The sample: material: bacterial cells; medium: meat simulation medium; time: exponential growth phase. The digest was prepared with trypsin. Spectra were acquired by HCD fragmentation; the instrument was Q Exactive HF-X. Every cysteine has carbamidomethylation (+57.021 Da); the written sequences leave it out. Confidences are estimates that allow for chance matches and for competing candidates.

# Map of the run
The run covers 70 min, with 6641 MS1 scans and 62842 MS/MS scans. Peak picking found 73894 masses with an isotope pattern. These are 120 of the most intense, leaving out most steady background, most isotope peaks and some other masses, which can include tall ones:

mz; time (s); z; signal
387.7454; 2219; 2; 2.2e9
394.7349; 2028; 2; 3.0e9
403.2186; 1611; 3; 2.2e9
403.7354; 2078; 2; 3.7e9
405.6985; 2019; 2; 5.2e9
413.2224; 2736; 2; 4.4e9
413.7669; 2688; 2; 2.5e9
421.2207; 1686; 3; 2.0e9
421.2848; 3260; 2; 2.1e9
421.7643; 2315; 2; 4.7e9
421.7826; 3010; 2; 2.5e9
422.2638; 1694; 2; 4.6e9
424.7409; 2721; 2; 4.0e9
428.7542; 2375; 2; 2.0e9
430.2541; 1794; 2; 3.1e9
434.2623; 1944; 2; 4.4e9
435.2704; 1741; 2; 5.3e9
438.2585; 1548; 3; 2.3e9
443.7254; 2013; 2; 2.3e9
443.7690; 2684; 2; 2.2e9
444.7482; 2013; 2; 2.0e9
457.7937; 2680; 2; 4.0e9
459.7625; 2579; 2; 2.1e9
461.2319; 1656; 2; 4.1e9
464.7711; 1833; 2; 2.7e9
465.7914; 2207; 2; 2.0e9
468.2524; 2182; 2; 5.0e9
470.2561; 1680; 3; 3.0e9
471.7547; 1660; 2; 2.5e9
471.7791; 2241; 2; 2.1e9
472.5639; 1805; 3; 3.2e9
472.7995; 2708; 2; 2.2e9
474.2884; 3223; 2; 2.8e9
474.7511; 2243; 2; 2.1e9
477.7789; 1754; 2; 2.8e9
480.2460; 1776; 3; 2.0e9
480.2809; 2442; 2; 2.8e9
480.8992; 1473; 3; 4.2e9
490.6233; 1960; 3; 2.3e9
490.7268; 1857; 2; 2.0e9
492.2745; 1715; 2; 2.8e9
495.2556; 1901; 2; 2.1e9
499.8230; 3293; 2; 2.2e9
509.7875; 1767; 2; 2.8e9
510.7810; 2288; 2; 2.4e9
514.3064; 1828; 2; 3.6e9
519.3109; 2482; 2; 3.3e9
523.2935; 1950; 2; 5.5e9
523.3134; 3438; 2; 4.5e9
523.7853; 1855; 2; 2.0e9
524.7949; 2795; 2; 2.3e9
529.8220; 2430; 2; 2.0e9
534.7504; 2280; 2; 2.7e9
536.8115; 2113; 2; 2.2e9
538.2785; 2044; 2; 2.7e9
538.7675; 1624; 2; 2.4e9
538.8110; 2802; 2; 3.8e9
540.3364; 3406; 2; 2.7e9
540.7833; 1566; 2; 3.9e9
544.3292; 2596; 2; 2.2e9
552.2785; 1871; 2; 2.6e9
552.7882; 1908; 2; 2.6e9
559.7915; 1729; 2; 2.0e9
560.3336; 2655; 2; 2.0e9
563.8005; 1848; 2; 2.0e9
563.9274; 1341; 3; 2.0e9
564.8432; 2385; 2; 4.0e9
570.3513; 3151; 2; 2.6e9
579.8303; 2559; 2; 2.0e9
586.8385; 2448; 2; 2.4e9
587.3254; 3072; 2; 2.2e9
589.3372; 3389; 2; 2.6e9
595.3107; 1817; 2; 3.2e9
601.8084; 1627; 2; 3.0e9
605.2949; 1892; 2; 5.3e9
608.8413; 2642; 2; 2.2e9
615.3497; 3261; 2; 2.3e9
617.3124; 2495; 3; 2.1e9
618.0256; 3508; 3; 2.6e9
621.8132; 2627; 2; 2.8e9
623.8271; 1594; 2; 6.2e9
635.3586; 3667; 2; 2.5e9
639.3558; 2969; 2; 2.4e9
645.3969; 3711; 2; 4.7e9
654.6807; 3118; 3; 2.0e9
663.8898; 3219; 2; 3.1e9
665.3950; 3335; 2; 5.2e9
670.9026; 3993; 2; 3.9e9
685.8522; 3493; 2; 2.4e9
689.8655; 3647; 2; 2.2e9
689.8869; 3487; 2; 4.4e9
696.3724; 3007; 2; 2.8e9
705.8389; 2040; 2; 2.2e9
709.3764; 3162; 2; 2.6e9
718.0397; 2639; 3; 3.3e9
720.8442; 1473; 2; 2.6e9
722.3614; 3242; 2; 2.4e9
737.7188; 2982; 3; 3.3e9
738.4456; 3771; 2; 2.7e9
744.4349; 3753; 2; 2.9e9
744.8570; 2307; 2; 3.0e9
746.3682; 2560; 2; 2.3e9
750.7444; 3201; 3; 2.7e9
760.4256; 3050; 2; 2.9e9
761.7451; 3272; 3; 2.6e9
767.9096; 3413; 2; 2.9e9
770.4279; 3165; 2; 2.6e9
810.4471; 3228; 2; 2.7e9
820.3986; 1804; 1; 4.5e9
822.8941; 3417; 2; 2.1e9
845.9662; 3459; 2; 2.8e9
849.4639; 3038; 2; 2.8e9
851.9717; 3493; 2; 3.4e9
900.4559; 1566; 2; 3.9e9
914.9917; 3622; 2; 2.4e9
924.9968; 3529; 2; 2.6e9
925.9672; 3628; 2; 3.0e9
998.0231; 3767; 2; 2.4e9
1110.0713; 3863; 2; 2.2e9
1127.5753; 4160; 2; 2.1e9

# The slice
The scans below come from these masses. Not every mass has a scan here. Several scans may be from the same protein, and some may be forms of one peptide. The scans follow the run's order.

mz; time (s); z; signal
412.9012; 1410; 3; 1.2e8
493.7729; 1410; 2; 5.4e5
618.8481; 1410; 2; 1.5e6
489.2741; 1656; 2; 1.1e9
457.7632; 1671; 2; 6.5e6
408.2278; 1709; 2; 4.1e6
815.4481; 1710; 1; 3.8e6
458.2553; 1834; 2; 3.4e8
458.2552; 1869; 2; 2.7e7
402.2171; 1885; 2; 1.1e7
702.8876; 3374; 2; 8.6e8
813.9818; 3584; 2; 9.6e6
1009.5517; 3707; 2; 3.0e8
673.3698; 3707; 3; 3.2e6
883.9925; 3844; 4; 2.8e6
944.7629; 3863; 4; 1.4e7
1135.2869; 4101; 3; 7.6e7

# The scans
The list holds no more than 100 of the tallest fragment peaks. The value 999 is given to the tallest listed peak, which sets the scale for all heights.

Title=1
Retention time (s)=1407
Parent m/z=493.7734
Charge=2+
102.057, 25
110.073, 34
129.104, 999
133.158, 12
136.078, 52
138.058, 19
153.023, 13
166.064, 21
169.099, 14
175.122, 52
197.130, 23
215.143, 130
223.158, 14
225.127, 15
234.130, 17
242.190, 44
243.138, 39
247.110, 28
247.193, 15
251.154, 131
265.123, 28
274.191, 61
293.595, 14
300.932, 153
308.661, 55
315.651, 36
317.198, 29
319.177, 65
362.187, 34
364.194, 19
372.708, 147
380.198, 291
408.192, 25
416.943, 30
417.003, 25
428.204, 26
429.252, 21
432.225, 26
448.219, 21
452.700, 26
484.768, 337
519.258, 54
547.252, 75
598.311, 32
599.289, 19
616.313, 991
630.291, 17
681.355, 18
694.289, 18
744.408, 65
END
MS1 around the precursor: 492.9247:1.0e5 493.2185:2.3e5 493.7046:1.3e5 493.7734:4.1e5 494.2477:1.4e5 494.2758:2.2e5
Proposed peptide: ELKPAEGSR
Match confidence: secure, 99%
Other possibilities: none in contention
What each peak is:
y1 +R: 175.12
y3 +GS: 319.18
y4 +E: 448.22
y5 +A: 519.26
y6 +P: 616.31
y6 2+: 308.66
y7 +K: 744.41
y7 2+: 372.71
y8 2+ +L: 429.25
b2 +EL: 243.14
y6-NH3: 599.29
y7-NH3 2+: 364.19
b2-H2O: 225.13
a1: 102.06
a2: 215.14
precursor-H2O 2+: 484.77
internal PA: 169.10
internal LK: 242.19

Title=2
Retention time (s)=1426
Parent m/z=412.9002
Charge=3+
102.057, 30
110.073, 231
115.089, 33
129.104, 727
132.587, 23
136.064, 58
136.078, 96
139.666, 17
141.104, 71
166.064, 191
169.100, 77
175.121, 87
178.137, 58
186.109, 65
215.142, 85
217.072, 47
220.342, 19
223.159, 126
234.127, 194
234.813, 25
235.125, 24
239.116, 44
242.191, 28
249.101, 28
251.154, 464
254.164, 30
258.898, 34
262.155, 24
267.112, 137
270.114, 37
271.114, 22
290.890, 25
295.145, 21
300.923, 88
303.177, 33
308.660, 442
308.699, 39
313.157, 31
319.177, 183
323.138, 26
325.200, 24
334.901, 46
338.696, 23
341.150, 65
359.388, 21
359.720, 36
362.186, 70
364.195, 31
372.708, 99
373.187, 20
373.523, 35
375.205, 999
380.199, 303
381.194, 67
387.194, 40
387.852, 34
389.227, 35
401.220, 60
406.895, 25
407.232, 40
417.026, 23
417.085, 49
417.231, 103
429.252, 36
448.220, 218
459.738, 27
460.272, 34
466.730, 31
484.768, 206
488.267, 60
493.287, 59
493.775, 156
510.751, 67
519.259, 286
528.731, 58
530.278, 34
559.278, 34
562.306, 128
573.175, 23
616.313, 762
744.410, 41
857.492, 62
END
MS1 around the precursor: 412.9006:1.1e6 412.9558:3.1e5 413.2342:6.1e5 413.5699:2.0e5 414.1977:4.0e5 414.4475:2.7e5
Compared with scan 1, this peptide measures about 250.15 Da heavier. The two peak together, so the shorter may have broken off the longer in the ion source. Recurring here: scan 1's y3, y4, y5, y6, y6 2+, y7, y7 2+ and y8 2+. Shifted by that mass: scan 1's b2 to 493.29 (b4 here).
Proposed peptide: LHELKPAEGSR
Match confidence: secure, 99%
Other possibilities: none in contention
What each peak is:
y1 +R: 175.12
y2 +S: 262.16
y3 +G: 319.18
y4 +E: 448.22
y5 +A: 519.26
y6 +P: 616.31
y6 2+: 308.66
y7 +K: 744.41
y7 2+: 372.71
y8 +L: 857.49
y8 2+: 429.25
y9 2+ +E: 493.78
y10 2+ +H: 562.31
y10 3+: 375.21
b2 +LH: 251.15
b3 +E: 380.20
b4 +L: 493.29
b6 2+ +KP: 359.72
y7-NH3 2+: 364.20
y9-H2O 2+: 484.77
b3-H2O: 362.19
a2: 223.16
precursor-H2O 3+: 406.90
internal PA-CO: 141.10
internal PA: 169.10
internal HE-CO: 239.12
internal LK: 242.19
internal HE-H2O: 249.10
internal HE: 267.11
immonium E: 102.06
immonium H: 110.07

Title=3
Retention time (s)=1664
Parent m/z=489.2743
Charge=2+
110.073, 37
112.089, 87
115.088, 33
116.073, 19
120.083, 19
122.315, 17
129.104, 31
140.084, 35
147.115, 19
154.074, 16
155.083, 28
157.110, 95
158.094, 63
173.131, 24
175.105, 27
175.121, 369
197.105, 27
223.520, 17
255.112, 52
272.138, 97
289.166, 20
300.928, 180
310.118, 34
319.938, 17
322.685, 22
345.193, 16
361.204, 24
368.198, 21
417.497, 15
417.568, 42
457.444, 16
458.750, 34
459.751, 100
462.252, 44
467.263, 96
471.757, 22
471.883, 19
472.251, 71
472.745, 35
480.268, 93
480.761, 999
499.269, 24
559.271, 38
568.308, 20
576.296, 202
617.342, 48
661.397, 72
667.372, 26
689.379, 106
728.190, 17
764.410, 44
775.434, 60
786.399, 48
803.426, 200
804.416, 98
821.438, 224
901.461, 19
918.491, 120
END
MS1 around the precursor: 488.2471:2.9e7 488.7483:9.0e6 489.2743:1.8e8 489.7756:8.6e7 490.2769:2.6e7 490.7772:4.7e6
Proposed peptide: RGFTNINR
Match confidence: secure, 99%
Other possibilities: none in contention
What each peak is:
y1 +R: 175.12
y2 +N: 289.17
y5 +TNI: 617.34
y6 +F: 764.41
y7 +G: 821.44
b3 +RGF: 361.20
b4 +T: 462.25
b5 +N: 576.30
b6 +I: 689.38
b6 2+: 345.19
b7 +N: 803.43
y1-H2O: 157.11
y1-NH3: 158.09
y2-NH3: 272.14
y4-NH3: 499.27
y7-NH3: 804.42
b2-NH3: 197.11
b5-NH3: 559.27
b7-NH3: 786.40
a7: 775.43
precursor-H2O 2+: 480.27
precursor-NH3 2+: 480.76
immonium R-NH3: 112.09
immonium F: 120.08

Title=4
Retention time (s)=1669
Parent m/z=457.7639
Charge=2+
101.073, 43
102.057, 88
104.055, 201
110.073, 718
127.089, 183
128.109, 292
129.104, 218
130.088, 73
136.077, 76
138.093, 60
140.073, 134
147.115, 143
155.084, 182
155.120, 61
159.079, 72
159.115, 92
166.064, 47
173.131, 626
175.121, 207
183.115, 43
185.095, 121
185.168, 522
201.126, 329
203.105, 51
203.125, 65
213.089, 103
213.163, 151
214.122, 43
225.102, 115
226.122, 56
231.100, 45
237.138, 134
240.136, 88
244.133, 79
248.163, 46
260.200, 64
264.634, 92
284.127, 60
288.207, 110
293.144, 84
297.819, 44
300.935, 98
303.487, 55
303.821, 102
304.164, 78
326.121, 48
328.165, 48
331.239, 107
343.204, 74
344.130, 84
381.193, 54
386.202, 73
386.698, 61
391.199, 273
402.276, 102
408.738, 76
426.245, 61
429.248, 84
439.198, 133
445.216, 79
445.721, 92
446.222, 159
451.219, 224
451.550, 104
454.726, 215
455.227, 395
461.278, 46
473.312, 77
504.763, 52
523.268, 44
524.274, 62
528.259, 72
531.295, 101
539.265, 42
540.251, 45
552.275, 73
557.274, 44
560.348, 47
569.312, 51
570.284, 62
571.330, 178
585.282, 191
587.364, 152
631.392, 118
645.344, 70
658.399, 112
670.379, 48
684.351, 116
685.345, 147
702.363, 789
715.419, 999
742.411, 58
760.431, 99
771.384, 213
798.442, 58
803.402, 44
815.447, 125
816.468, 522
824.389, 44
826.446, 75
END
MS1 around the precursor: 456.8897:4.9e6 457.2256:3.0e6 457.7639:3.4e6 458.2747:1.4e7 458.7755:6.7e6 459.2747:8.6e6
Proposed peptide: VLGNGAVER
Match confidence: secure, 99%
Other possibilities: none in contention
What each peak is:
y1 +R: 175.12
y2 +E: 304.16
y5 +GAV: 531.30
y6 +N: 645.34
y7 +G: 702.36
y8 +L: 815.45
b2 +VL: 213.16
y7-H2O: 684.35
a2: 185.17
immonium E: 102.06

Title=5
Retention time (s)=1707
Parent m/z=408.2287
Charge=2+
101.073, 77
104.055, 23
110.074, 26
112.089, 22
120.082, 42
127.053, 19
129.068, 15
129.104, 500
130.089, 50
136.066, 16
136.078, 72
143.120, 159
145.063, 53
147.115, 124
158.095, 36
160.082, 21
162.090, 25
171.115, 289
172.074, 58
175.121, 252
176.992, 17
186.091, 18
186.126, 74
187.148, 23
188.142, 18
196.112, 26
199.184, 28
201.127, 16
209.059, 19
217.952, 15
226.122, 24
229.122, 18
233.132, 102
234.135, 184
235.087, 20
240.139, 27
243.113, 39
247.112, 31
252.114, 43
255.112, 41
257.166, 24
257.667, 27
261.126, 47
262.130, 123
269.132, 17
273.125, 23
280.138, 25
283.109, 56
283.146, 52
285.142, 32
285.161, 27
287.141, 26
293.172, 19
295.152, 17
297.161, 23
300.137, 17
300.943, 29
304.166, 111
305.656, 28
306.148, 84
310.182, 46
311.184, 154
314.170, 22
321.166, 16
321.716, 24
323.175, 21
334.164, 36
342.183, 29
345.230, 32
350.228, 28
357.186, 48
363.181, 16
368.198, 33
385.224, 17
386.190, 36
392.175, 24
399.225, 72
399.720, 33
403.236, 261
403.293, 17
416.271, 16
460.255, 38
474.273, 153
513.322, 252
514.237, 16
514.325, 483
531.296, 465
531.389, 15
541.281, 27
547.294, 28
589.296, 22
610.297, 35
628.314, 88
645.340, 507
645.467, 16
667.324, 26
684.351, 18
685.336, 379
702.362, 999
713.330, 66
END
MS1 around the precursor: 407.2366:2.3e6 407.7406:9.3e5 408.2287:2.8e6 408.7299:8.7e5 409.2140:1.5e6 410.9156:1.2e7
Relative to scan 4, the neutral mass is about 99.07 Da lighter. Recurring here: scan 4's y1, y2, y5, y6 and y7.
Proposed peptide: LGNGAVER
Match confidence: secure, 99%
Other possibilities: none in contention
What each peak is:
y1 +R: 175.12
y2 +E: 304.17
y3 +V: 403.24
y4 +A: 474.27
y5 +G: 531.30
y6 +N: 645.34
y6 2+: 323.18
y7 +G: 702.36
b2 +LG: 171.12
b3 +N: 285.16
b4 +G: 342.18
y1-NH3: 158.10
y2-NH3: 287.14
y3-H2O: 385.22
y6-NH3: 628.31
y6-H2O 2+: 314.17
y7-H2O: 684.35
y7-NH3: 685.34
a2: 143.12
a3: 257.17
precursor-H2O 2+: 399.23
internal GA-CO: 101.07
internal GA: 129.07
internal GN: 172.07
internal VE-CO: 201.13
internal VE: 229.12
internal NGA: 243.11
internal GNGA: 300.14
immonium R-NH3: 112.09

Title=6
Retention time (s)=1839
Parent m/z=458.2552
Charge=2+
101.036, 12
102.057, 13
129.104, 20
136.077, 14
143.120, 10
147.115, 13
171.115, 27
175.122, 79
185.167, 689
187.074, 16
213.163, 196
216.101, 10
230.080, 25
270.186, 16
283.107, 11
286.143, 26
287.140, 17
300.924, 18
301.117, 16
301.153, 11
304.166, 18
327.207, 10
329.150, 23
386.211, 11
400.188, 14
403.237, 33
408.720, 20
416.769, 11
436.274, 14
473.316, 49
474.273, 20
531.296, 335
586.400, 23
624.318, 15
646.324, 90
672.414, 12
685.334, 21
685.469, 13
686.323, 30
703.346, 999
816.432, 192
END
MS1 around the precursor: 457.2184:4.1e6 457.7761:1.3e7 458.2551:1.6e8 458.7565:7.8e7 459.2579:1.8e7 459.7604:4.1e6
Against scan 4, the neutral mass is about 0.98 Da heavier. Shared peaks include scan 4's b2, y1, y2 and y5. Moved by the same mass: scan 4's y6 to 646.32, y7 to 703.35, y8 to 816.43.
Proposed peptide: VLGN(+0.98)GAVER
Match confidence: secure, 99%
Other possibilities: none in contention
What each peak is:
y1 +R: 175.12
y2 +E: 304.17
y3 +V: 403.24
y4 +A: 474.27
y5 +G: 531.30
y6 +N(+0.98): 646.32
y7 +G: 703.35
y8 +L: 816.43
y8 2+: 408.72
b2 +VL: 213.16
b3 +G: 270.19
y2-NH3: 287.14
y3-NH3: 386.21
y7-H2O: 685.33
y7-NH3: 686.32
a2: 185.17
internal LG-CO: 143.12
internal LG: 171.12
internal GN(+0.98)G: 230.08
internal LGN(+0.98): 286.14
internal GN(+0.98)GA: 301.12
immonium E: 102.06

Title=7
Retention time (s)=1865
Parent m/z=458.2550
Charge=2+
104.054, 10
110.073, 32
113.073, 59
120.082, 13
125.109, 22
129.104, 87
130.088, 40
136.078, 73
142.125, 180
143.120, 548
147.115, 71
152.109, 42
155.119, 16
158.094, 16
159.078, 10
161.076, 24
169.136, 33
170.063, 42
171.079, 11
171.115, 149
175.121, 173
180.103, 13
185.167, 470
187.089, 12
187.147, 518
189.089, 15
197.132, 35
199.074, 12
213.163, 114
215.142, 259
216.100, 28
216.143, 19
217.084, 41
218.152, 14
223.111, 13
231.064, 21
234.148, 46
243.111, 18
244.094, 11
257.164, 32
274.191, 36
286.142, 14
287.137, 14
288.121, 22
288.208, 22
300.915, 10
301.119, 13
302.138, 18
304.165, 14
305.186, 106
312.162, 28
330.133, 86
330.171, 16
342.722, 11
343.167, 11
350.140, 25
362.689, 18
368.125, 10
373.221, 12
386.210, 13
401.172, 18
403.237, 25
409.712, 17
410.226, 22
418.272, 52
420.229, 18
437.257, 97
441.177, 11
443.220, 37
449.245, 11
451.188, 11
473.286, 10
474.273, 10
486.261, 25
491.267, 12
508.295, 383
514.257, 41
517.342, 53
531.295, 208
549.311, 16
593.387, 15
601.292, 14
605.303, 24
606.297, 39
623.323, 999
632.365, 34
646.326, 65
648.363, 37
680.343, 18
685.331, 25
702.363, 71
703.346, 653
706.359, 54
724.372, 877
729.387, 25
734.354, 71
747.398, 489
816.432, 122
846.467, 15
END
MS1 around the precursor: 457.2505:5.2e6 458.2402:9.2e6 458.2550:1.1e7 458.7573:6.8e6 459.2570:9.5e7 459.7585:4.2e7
Same precursor as scan 6 and at about the same time. The peaks in common include that scan's y1, y2, y3, y4, y5, y6, y7 and y8.
Proposed peptide: VLGN(+0.98)GAVER
Match confidence: secure, 99%
Other possibilities: none in contention
What each peak is:
y1 +R: 175.12
y2 +E: 304.17
y3 +V: 403.24
y4 +A: 474.27
y5 +G: 531.30
y6 +N(+0.98): 646.33
y7 +G: 703.35
y8 +L: 816.43
b2 +VL: 213.16
y1-NH3: 158.09
y2-NH3: 287.14
y3-NH3: 386.21
y7-H2O: 685.33
a2: 185.17
precursor-H2O 2+: 449.25
internal N(+0.98)GA: 244.09
internal LGN(+0.98): 286.14
internal GN(+0.98)GA: 301.12
internal LGN(+0.98)G: 343.17

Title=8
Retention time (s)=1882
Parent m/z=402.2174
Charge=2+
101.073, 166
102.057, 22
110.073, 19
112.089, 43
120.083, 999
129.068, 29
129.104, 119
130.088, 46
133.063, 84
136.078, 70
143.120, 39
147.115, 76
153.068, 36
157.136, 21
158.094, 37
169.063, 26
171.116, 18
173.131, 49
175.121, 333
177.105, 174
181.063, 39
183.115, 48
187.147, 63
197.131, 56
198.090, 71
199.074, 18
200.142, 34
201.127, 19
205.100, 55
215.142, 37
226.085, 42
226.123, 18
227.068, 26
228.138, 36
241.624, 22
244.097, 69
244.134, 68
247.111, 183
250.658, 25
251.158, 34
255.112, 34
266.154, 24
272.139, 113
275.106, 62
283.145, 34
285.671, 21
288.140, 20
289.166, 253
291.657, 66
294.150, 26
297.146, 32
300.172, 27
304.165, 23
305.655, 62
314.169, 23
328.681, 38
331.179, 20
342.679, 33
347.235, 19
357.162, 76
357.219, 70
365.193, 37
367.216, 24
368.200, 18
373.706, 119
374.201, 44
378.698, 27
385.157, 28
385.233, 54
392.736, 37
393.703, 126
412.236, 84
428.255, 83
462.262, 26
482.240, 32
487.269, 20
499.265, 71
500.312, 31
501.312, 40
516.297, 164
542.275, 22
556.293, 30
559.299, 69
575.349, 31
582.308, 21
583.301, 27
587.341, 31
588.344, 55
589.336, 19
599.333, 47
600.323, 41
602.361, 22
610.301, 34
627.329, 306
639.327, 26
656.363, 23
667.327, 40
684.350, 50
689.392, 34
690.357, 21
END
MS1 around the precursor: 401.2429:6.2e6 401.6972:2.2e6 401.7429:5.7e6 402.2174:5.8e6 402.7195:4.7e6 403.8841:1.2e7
Relative to scan 3, the neutral mass is about 174.11 Da lighter. The peaks in common include scan 3's y1 and y2. Shifted by that mass: scan 3's b4 to 288.14 (b3 here).
Proposed peptide: GFT(-18.01)NINR
Match confidence: probable, 90%
Other possibilities: none in contention
What each peak is:
y1 +R: 175.12
y2 +N: 289.17
y4 +NI: 516.30
y5 +T(-18.01): 599.33
y5 2+: 300.17
y6 2+ +F: 373.71
b2 +GF: 205.10
b3 +T(-18.01): 288.14
y1-NH3: 158.09
y2-NH3: 272.14
y4-NH3: 499.27
y5-NH3: 582.31
y5-NH3 2+: 291.66
y6-NH3 2+: 365.19
b4-NH3: 385.16
a2: 177.11
precursor-NH3 2+: 393.70
internal T(-18.01)N: 198.09
internal NI-CO: 200.14
internal NI: 228.14
immonium R-NH3: 112.09
immonium F: 120.08

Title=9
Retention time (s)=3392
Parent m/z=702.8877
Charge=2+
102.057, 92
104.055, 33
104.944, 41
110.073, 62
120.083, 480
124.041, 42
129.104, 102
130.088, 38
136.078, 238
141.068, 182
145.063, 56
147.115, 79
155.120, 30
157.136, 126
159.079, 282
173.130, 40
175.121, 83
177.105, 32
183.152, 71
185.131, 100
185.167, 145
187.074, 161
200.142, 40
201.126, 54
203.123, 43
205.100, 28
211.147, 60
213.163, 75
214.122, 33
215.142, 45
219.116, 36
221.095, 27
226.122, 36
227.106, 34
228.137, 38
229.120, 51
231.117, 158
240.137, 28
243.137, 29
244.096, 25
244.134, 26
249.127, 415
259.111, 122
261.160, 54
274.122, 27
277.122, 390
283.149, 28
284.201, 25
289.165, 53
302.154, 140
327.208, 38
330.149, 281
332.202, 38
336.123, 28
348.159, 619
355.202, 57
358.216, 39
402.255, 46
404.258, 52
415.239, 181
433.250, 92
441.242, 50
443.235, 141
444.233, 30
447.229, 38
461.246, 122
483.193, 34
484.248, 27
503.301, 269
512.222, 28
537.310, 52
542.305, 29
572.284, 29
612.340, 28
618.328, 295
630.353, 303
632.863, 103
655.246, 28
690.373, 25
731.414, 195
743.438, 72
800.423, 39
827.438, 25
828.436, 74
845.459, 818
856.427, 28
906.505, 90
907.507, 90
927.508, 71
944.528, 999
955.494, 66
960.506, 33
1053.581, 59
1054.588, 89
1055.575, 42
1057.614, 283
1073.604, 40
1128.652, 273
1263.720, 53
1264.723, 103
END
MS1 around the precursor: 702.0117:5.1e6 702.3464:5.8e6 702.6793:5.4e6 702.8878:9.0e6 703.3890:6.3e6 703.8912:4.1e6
Proposed peptide: EFAIVNLDTLNR
Match confidence: secure, 99%
Other possibilities: none in contention
What each peak is:
y1 +R: 175.12
y2 +N: 289.17
y3 +L: 402.26
y4 +T: 503.30
y5 +D: 618.33
y6 +L: 731.41
y7 +N: 845.46
y8 +V: 944.53
y9 +I: 1057.61
y10 +A: 1128.65
b2 +EF: 277.12
b3 +A: 348.16
b4 +I: 461.25
y7-NH3: 828.44
y8-NH3: 927.51
b2-H2O: 259.11
b3-H2O: 330.15
b4-H2O: 443.24
b5-H2O: 542.31
a1: 102.06
a2: 249.13
a4: 433.25
internal AI-CO: 157.14
internal AI: 185.13
internal IV-CO: 185.17
internal NL-CO: 200.14
internal LD-CO: 201.13
internal IV: 213.16
internal VN: 214.12
internal TL: 215.14
internal FA: 219.12
internal NL: 228.14
internal LD: 229.12
internal AIV: 284.20
internal IVN: 327.21
internal FAI: 332.20
immonium F: 120.08

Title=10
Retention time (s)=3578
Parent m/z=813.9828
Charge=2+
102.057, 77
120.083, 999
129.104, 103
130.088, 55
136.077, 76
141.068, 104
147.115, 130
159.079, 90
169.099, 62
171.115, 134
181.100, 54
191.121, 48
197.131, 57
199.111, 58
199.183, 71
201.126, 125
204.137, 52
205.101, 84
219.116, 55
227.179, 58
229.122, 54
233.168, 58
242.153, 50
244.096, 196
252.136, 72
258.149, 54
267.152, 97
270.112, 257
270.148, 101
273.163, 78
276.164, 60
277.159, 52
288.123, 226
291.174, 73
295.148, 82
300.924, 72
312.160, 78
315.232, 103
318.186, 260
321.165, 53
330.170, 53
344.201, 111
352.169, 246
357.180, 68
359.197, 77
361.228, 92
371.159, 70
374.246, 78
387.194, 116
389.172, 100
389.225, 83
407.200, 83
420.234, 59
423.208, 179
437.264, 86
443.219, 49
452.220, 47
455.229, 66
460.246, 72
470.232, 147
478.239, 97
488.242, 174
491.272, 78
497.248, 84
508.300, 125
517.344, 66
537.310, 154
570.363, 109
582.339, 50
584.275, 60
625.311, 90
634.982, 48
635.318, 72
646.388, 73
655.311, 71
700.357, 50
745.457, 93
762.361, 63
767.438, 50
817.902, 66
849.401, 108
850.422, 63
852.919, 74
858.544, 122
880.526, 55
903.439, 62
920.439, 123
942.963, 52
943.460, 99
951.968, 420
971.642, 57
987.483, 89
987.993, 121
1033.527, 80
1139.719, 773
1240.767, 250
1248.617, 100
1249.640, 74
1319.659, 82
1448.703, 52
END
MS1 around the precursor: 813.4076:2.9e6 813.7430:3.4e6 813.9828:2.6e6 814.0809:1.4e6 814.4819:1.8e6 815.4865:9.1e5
Proposed peptide: GTEVTPALLVESGIIK
Match confidence: secure, 99%
Other possibilities: none in contention
What each peak is:
y1 +K: 147.12
y5: 517.34
y6 +E: 646.39
y7 +V: 745.46
y8 +L: 858.54
y11 +PAL: 1139.72
y11 2+: 570.36
y12 +T: 1240.77
b2 +GT: 159.08
b3 +E: 288.12
b4 +V: 387.19
b5 +T: 488.24
y1-H2O: 129.10
y1-NH3: 130.09
b2-H2O: 141.07
b3-H2O: 270.11
b5-H2O: 470.23
a4: 359.20
a5: 460.25
internal TPA-H2O: 252.14
internal SGI: 258.15
internal TPA: 270.15
internal TEV-H2O: 312.16
internal TEV: 330.17
immonium E: 102.06

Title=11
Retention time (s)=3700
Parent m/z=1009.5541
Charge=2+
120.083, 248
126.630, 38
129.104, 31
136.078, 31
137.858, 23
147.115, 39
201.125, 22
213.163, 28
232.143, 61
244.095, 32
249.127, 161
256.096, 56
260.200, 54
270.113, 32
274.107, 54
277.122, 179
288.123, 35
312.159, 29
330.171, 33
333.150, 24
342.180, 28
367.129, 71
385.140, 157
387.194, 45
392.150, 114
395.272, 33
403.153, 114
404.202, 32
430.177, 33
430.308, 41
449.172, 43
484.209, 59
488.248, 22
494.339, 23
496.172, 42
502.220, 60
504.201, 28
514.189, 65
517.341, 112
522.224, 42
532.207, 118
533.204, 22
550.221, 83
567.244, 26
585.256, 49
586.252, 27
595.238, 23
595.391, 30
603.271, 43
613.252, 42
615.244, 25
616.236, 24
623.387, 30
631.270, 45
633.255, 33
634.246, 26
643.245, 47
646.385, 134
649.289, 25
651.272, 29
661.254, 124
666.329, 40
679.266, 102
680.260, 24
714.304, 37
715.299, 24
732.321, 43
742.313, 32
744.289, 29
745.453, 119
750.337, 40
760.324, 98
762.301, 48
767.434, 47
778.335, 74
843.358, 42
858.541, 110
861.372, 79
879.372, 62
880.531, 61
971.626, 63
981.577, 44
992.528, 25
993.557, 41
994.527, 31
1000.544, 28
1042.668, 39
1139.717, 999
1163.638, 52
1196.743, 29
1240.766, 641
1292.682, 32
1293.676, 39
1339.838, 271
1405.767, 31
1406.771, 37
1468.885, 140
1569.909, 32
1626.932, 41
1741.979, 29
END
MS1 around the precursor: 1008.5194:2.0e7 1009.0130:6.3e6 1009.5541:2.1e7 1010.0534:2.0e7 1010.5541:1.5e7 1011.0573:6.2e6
Against scan 10, the neutral mass is about 391.14 Da heavier. The peaks in common include scan 10's y1, y5, y6, y7, y8, y11 and y12. Moved by the same mass: scan 10's b2 to 550.22 (b5 here), b3 to 679.27 (b6 here), b4 to 778.34 (b7 here).
Proposed peptide: FEDGTEVTPALLVESGIIK
Match confidence: secure, 99%
Other possibilities: none in contention
What each peak is:
y1 +K: 147.12
y2 +I: 260.20
y4 +GI: 430.31
y5 +S: 517.34
y6 +E: 646.39
y7 +V: 745.45
y8 +L: 858.54
y9 +L: 971.63
y10 +A: 1042.67
y11 +P: 1139.72
y12 +T: 1240.77
y13 +V: 1339.84
y14 +E: 1468.89
y17 +DGT: 1741.98
b2 +FE: 277.12
b3 +D: 392.15
b4 +G: 449.17
b5 +T: 550.22
b6 +E: 679.27
b7 +V: 778.34
y1-H2O: 129.10
b5-H2O: 532.21
b6-H2O: 661.25
b7-H2O: 760.32
b8-H2O: 861.37
a2: 249.13
a5: 522.22
a6: 651.27
a7: 750.34
precursor-H2O 2+: 1000.54
internal VT: 201.13
internal LV: 213.16
internal DGT-H2O: 256.10
internal GTE-H2O: 270.11
internal DGT: 274.11
internal GTE: 288.12
internal TEV-H2O: 312.16
internal TEV: 330.17
internal GTEV: 387.19
internal PALL: 395.27
internal EDGT: 403.15
internal PALLV: 494.34
internal PALLVE: 623.39
immonium F: 120.08

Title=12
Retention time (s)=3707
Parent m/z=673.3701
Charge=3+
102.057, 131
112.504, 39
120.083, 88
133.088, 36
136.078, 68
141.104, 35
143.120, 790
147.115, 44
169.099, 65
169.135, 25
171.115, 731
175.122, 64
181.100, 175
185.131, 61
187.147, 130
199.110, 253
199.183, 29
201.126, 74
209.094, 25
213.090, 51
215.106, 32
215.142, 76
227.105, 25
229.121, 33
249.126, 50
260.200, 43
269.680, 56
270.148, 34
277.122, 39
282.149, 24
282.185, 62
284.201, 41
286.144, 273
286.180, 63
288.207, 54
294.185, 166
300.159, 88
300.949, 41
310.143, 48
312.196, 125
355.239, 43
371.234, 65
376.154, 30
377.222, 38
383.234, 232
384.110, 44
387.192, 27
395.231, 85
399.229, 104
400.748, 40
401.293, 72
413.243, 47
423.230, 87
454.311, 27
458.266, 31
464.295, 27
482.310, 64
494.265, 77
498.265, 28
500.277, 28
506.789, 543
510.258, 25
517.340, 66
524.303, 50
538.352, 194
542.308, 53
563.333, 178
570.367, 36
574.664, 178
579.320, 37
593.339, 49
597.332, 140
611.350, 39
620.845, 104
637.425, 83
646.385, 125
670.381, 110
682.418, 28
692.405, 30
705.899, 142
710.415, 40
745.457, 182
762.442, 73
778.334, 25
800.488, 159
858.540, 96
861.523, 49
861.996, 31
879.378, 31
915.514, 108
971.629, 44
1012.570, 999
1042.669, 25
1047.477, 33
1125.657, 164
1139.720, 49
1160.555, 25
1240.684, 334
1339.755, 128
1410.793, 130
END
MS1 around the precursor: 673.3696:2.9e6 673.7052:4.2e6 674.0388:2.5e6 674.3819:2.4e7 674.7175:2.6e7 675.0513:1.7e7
Same neutral mass as scan 11, in a different charge state and at about the same time. The peaks in common include that scan's y2, y5, y6, y7, y8, y9, y10 and y11.
Proposed peptide: FEDGTEVTPALLVESGIIK
Match confidence: probable, 90%
Other possibilities: none in contention
What each peak is:
y1 +K: 147.12
y2 +I: 260.20
y3 2+ +I: 187.15
y5 +SG: 517.34
y6 +E: 646.39
y7 +V: 745.46
y8 +L: 858.54
y9 +L: 971.63
y10 +A: 1042.67
y11 +P: 1139.72
y11 2+: 570.37
b2 +FE: 277.12
b7: 778.33
b8 +T: 879.38
b10 +PA: 1047.48
b11 +L: 1160.56
a2: 249.13
immonium E: 102.06
immonium F: 120.08

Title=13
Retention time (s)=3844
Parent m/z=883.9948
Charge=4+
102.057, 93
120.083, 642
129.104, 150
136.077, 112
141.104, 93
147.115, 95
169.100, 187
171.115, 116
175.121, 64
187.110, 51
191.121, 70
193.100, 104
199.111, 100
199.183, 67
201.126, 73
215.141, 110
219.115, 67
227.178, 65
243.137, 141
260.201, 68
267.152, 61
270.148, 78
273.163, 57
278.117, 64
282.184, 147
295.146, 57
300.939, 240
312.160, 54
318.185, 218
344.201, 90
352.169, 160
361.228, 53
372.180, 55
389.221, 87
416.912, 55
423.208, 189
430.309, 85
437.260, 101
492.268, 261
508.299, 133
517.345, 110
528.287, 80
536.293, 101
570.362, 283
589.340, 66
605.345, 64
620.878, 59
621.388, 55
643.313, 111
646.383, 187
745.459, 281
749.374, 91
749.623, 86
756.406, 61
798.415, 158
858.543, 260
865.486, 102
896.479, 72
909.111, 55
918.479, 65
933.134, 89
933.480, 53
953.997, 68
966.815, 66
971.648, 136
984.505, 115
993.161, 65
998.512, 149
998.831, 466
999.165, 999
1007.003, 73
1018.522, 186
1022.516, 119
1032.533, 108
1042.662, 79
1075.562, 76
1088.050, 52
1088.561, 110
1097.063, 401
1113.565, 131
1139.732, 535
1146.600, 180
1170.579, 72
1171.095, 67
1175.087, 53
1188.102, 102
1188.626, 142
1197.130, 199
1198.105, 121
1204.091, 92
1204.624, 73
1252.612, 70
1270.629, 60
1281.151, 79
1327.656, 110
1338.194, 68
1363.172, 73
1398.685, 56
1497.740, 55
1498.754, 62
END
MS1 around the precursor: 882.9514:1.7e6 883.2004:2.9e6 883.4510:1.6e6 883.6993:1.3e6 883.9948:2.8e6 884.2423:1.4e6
Proposed peptide: KEFAIVNLDTLNRFEDGTEVTPALLVESGIIK via the M+1 peak
Match confidence: probable, 90%
Other possibilities: none in contention
What each peak is:
y1 +K: 147.12
y2 +I: 260.20
y4 +GI: 430.31
y5 +S: 517.35
y6 +E: 646.38
y7 +V: 745.46
y8 +L: 858.54
y10 +AL: 1042.66
y11 +P: 1139.73
y11 2+: 570.36
y12 2+ +T: 620.88
b5: 589.34
b18 2+: 1032.53
b19 2+ +E: 1097.06
b20 2+ +V: 1146.60
b21 2+ +T: 1197.13
b21 3+: 798.42
b23 2+ +PA: 1281.15
y1-H2O: 129.10
b19-H2O 2+: 1088.05
b19-NH3 2+: 1088.56
b21-H2O 2+: 1188.10
b21-NH3 2+: 1188.63
internal TPA: 270.15
internal PAL: 282.18
immonium E: 102.06
immonium F: 120.08

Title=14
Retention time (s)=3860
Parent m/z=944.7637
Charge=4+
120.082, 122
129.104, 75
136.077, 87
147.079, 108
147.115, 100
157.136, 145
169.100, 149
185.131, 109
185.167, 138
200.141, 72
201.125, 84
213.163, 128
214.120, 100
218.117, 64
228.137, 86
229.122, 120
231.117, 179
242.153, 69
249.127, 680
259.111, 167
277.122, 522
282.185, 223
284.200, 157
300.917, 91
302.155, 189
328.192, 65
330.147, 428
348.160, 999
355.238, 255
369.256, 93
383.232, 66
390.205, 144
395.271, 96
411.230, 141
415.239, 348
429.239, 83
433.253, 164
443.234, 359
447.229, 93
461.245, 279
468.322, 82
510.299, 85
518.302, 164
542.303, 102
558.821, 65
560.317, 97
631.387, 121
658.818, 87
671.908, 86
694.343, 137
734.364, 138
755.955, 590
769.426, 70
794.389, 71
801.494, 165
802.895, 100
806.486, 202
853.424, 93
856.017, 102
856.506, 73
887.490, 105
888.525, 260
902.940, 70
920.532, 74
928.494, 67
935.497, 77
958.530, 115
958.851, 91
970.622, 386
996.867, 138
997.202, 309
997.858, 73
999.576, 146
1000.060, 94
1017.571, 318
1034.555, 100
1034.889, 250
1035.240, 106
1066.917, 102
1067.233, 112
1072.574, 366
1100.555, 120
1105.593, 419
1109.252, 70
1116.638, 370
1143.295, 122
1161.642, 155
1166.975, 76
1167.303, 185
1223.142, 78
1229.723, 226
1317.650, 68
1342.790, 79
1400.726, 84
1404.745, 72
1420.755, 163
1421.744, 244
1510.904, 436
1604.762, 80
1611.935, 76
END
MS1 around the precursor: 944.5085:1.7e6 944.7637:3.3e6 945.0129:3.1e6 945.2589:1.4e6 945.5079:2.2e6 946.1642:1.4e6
Proposed peptide: EFAIVNLDTLNRFEDGTEVTPALLVESGIIKNEK via the M+1 peak
Match confidence: probable, 90%
Other possibilities: EFAIVNLDTLN(+0.98)RFEDGTEVTPALLVESGIIKNEK (outside chance, 5%)
Deamidation and a 13C precursor both add about 1 Da.
What each peak is, assuming the first:
y1 +K: 147.12
y3 +NE: 390.21
y4 +K: 518.30
y5 +I: 631.39
y7 +GI: 801.49
y8 +S: 888.53
y9 +E: 1017.57
y10 +V: 1116.64
y10 2+: 558.82
y11 +L: 1229.72
y12 +L: 1342.79
y12 2+: 671.91
y14 +PA: 1510.90
y14 2+: 755.96
y15 +T: 1611.94
y15 2+: 806.49
y16 2+ +V: 856.02
y17 2+ +E: 920.53
y19 2+ +GT: 999.58
y26 3+: 958.53
y27 3+ +D: 996.87
y28 3+ +L: 1034.56
y29 3+ +N: 1072.57
y30 3+ +V: 1105.59
y31 3+ +I: 1143.30
y32 3+ +A: 1166.98
b2 +EF: 277.12
b3 +A: 348.16
b4 +I: 461.25
b5 +V: 560.32
b32 3+: 1167.30
y1-H2O: 129.10
b2-H2O: 259.11
b3-H2O: 330.15
b4-H2O: 443.23
b5-H2O: 542.30
b7-H2O: 769.43
a2: 249.13
a4: 433.25
internal AI-CO: 157.14
internal PA: 169.10
internal AI: 185.13
internal IV-CO: 185.17
internal NL-CO: 200.14
internal VT: 201.13
internal IV: 213.16
internal VN: 214.12
internal NL: 228.14
internal LD: 229.12
internal PAL: 282.19
internal AIV: 284.20
internal TPAL: 383.23
internal PALL: 395.27
internal LVES: 429.24
immonium F: 120.08
y27 3+ isotope: 997.20
y28 3+ isotope: 1034.89

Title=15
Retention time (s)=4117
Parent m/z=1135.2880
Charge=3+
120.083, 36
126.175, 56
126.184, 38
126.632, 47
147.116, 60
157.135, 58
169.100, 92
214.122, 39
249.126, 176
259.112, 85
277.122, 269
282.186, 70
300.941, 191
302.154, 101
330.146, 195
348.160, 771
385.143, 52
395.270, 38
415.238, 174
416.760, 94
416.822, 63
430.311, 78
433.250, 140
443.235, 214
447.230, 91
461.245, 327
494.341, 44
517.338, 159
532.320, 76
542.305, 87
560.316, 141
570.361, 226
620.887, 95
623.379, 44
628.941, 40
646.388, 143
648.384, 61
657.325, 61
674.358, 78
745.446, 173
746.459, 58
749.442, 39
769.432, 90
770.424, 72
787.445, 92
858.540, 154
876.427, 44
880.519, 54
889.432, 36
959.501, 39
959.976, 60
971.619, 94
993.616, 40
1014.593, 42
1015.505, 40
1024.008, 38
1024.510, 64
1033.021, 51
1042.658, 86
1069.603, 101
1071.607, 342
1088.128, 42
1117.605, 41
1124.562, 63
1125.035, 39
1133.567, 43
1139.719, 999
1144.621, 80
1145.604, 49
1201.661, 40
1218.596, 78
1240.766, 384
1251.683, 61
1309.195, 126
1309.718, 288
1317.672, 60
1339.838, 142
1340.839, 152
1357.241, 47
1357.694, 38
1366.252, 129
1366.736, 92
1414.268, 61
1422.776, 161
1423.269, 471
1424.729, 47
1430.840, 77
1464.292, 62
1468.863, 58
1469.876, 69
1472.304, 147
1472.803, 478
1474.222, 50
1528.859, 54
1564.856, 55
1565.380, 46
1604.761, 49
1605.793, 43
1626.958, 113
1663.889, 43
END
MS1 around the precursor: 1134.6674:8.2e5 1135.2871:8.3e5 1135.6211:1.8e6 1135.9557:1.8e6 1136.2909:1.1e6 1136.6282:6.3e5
Compared with scan 11, the neutral mass is about 1385.75 Da heavier. Recurring here: that scan's y7, y8, y9, y10, y11, y12, y13 and y14.
Proposed peptide: EFAIVNLDTLNRFEDGTEVTPALLVESGIIK
Match confidence: secure, 99%
Other possibilities: none in contention
What each peak is:
y1 +K: 147.12
y4 +GII: 430.31
y5 +S: 517.34
y6 +E: 646.39
y7 +V: 745.45
y8 +L: 858.54
y9 +L: 971.62
y10 +A: 1042.66
y11 +P: 1139.72
y11 2+: 570.36
y12 +T: 1240.77
y12 2+: 620.89
y13 +V: 1339.84
y14 +E: 1468.86
y16 +GT: 1626.96
y21 2+: 1144.62
y23 2+ +TL: 1251.68
y24 2+ +D: 1309.20
y26 2+ +NL: 1422.78
y27 2+ +V: 1472.30
y28 2+ +I: 1528.86
b2 +EF: 277.12
b3 +A: 348.16
b4 +I: 461.25
b5 +V: 560.32
b6 +N: 674.36
b7 +L: 787.45
b18 2+: 1033.02
y25-NH3 2+: 1357.24
y26-NH3 2+: 1414.27
b2-H2O: 259.11
b3-H2O: 330.15
b4-H2O: 443.24
b5-H2O: 542.31
b6-NH3: 657.33
b7-H2O: 769.43
b7-NH3: 770.42
b17-H2O 2+: 959.50
b17-NH3 2+: 959.98
b18-H2O 2+: 1024.01
b18-NH3 2+: 1024.51
b20-NH3 2+: 1124.56
a2: 249.13
a4: 433.25
a5: 532.32
internal PA: 169.10
internal VN: 214.12
internal PAL: 282.19
internal PALL: 395.27
internal PALLV: 494.34
internal PALLVE: 623.38
immonium F: 120.08
y13 isotope: 1340.84
y26 2+ isotope: 1423.27
y14 isotope: 1469.88
y27 2+ isotope: 1472.80

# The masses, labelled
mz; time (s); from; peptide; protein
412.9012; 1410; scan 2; LHELKPAEGSR; rplO
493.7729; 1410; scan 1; ELKPAEGSR; rplO
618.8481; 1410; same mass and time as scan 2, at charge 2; LHELKPAEGSR; rplO
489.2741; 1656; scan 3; RGFTNINR; rplO
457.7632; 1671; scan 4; VLGNGAVER; rplO
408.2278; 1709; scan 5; LGNGAVER; rplO
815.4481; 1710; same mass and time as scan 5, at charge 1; LGNGAVER; rplO
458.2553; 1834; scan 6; VLGN(+0.98)GAVER; rplO
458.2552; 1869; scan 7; VLGN(+0.98)GAVER; rplO
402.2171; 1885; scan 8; GFT(-18.01)NINR; rplO
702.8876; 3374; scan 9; EFAIVNLDTLNR; rplO
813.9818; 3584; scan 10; GTEVTPALLVESGIIK; rplO
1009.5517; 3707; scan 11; FEDGTEVTPALLVESGIIK; rplO
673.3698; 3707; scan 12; FEDGTEVTPALLVESGIIK; rplO
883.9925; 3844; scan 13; KEFAIVNLDTLNRFEDGTEVTPALLVESGIIK via the M+1 peak; rplO
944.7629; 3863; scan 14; EFAIVNLDTLNRFEDGTEVTPALLVESGIIKNEK via the M+1 peak; rplO
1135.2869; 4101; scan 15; EFAIVNLDTLNRFEDGTEVTPALLVESGIIK; rplO

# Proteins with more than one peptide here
- Scans 1, 2, 3, 4, 5, 6, 7, 8, 9, 10, 11, 12, 13, 14 and 15: 12 peptides of Large ribosomal subunit protein uL15 (rplO, A0AAW9K873). These scans cover residues 3-13, 64-106 and 111-119 of its 146 residues.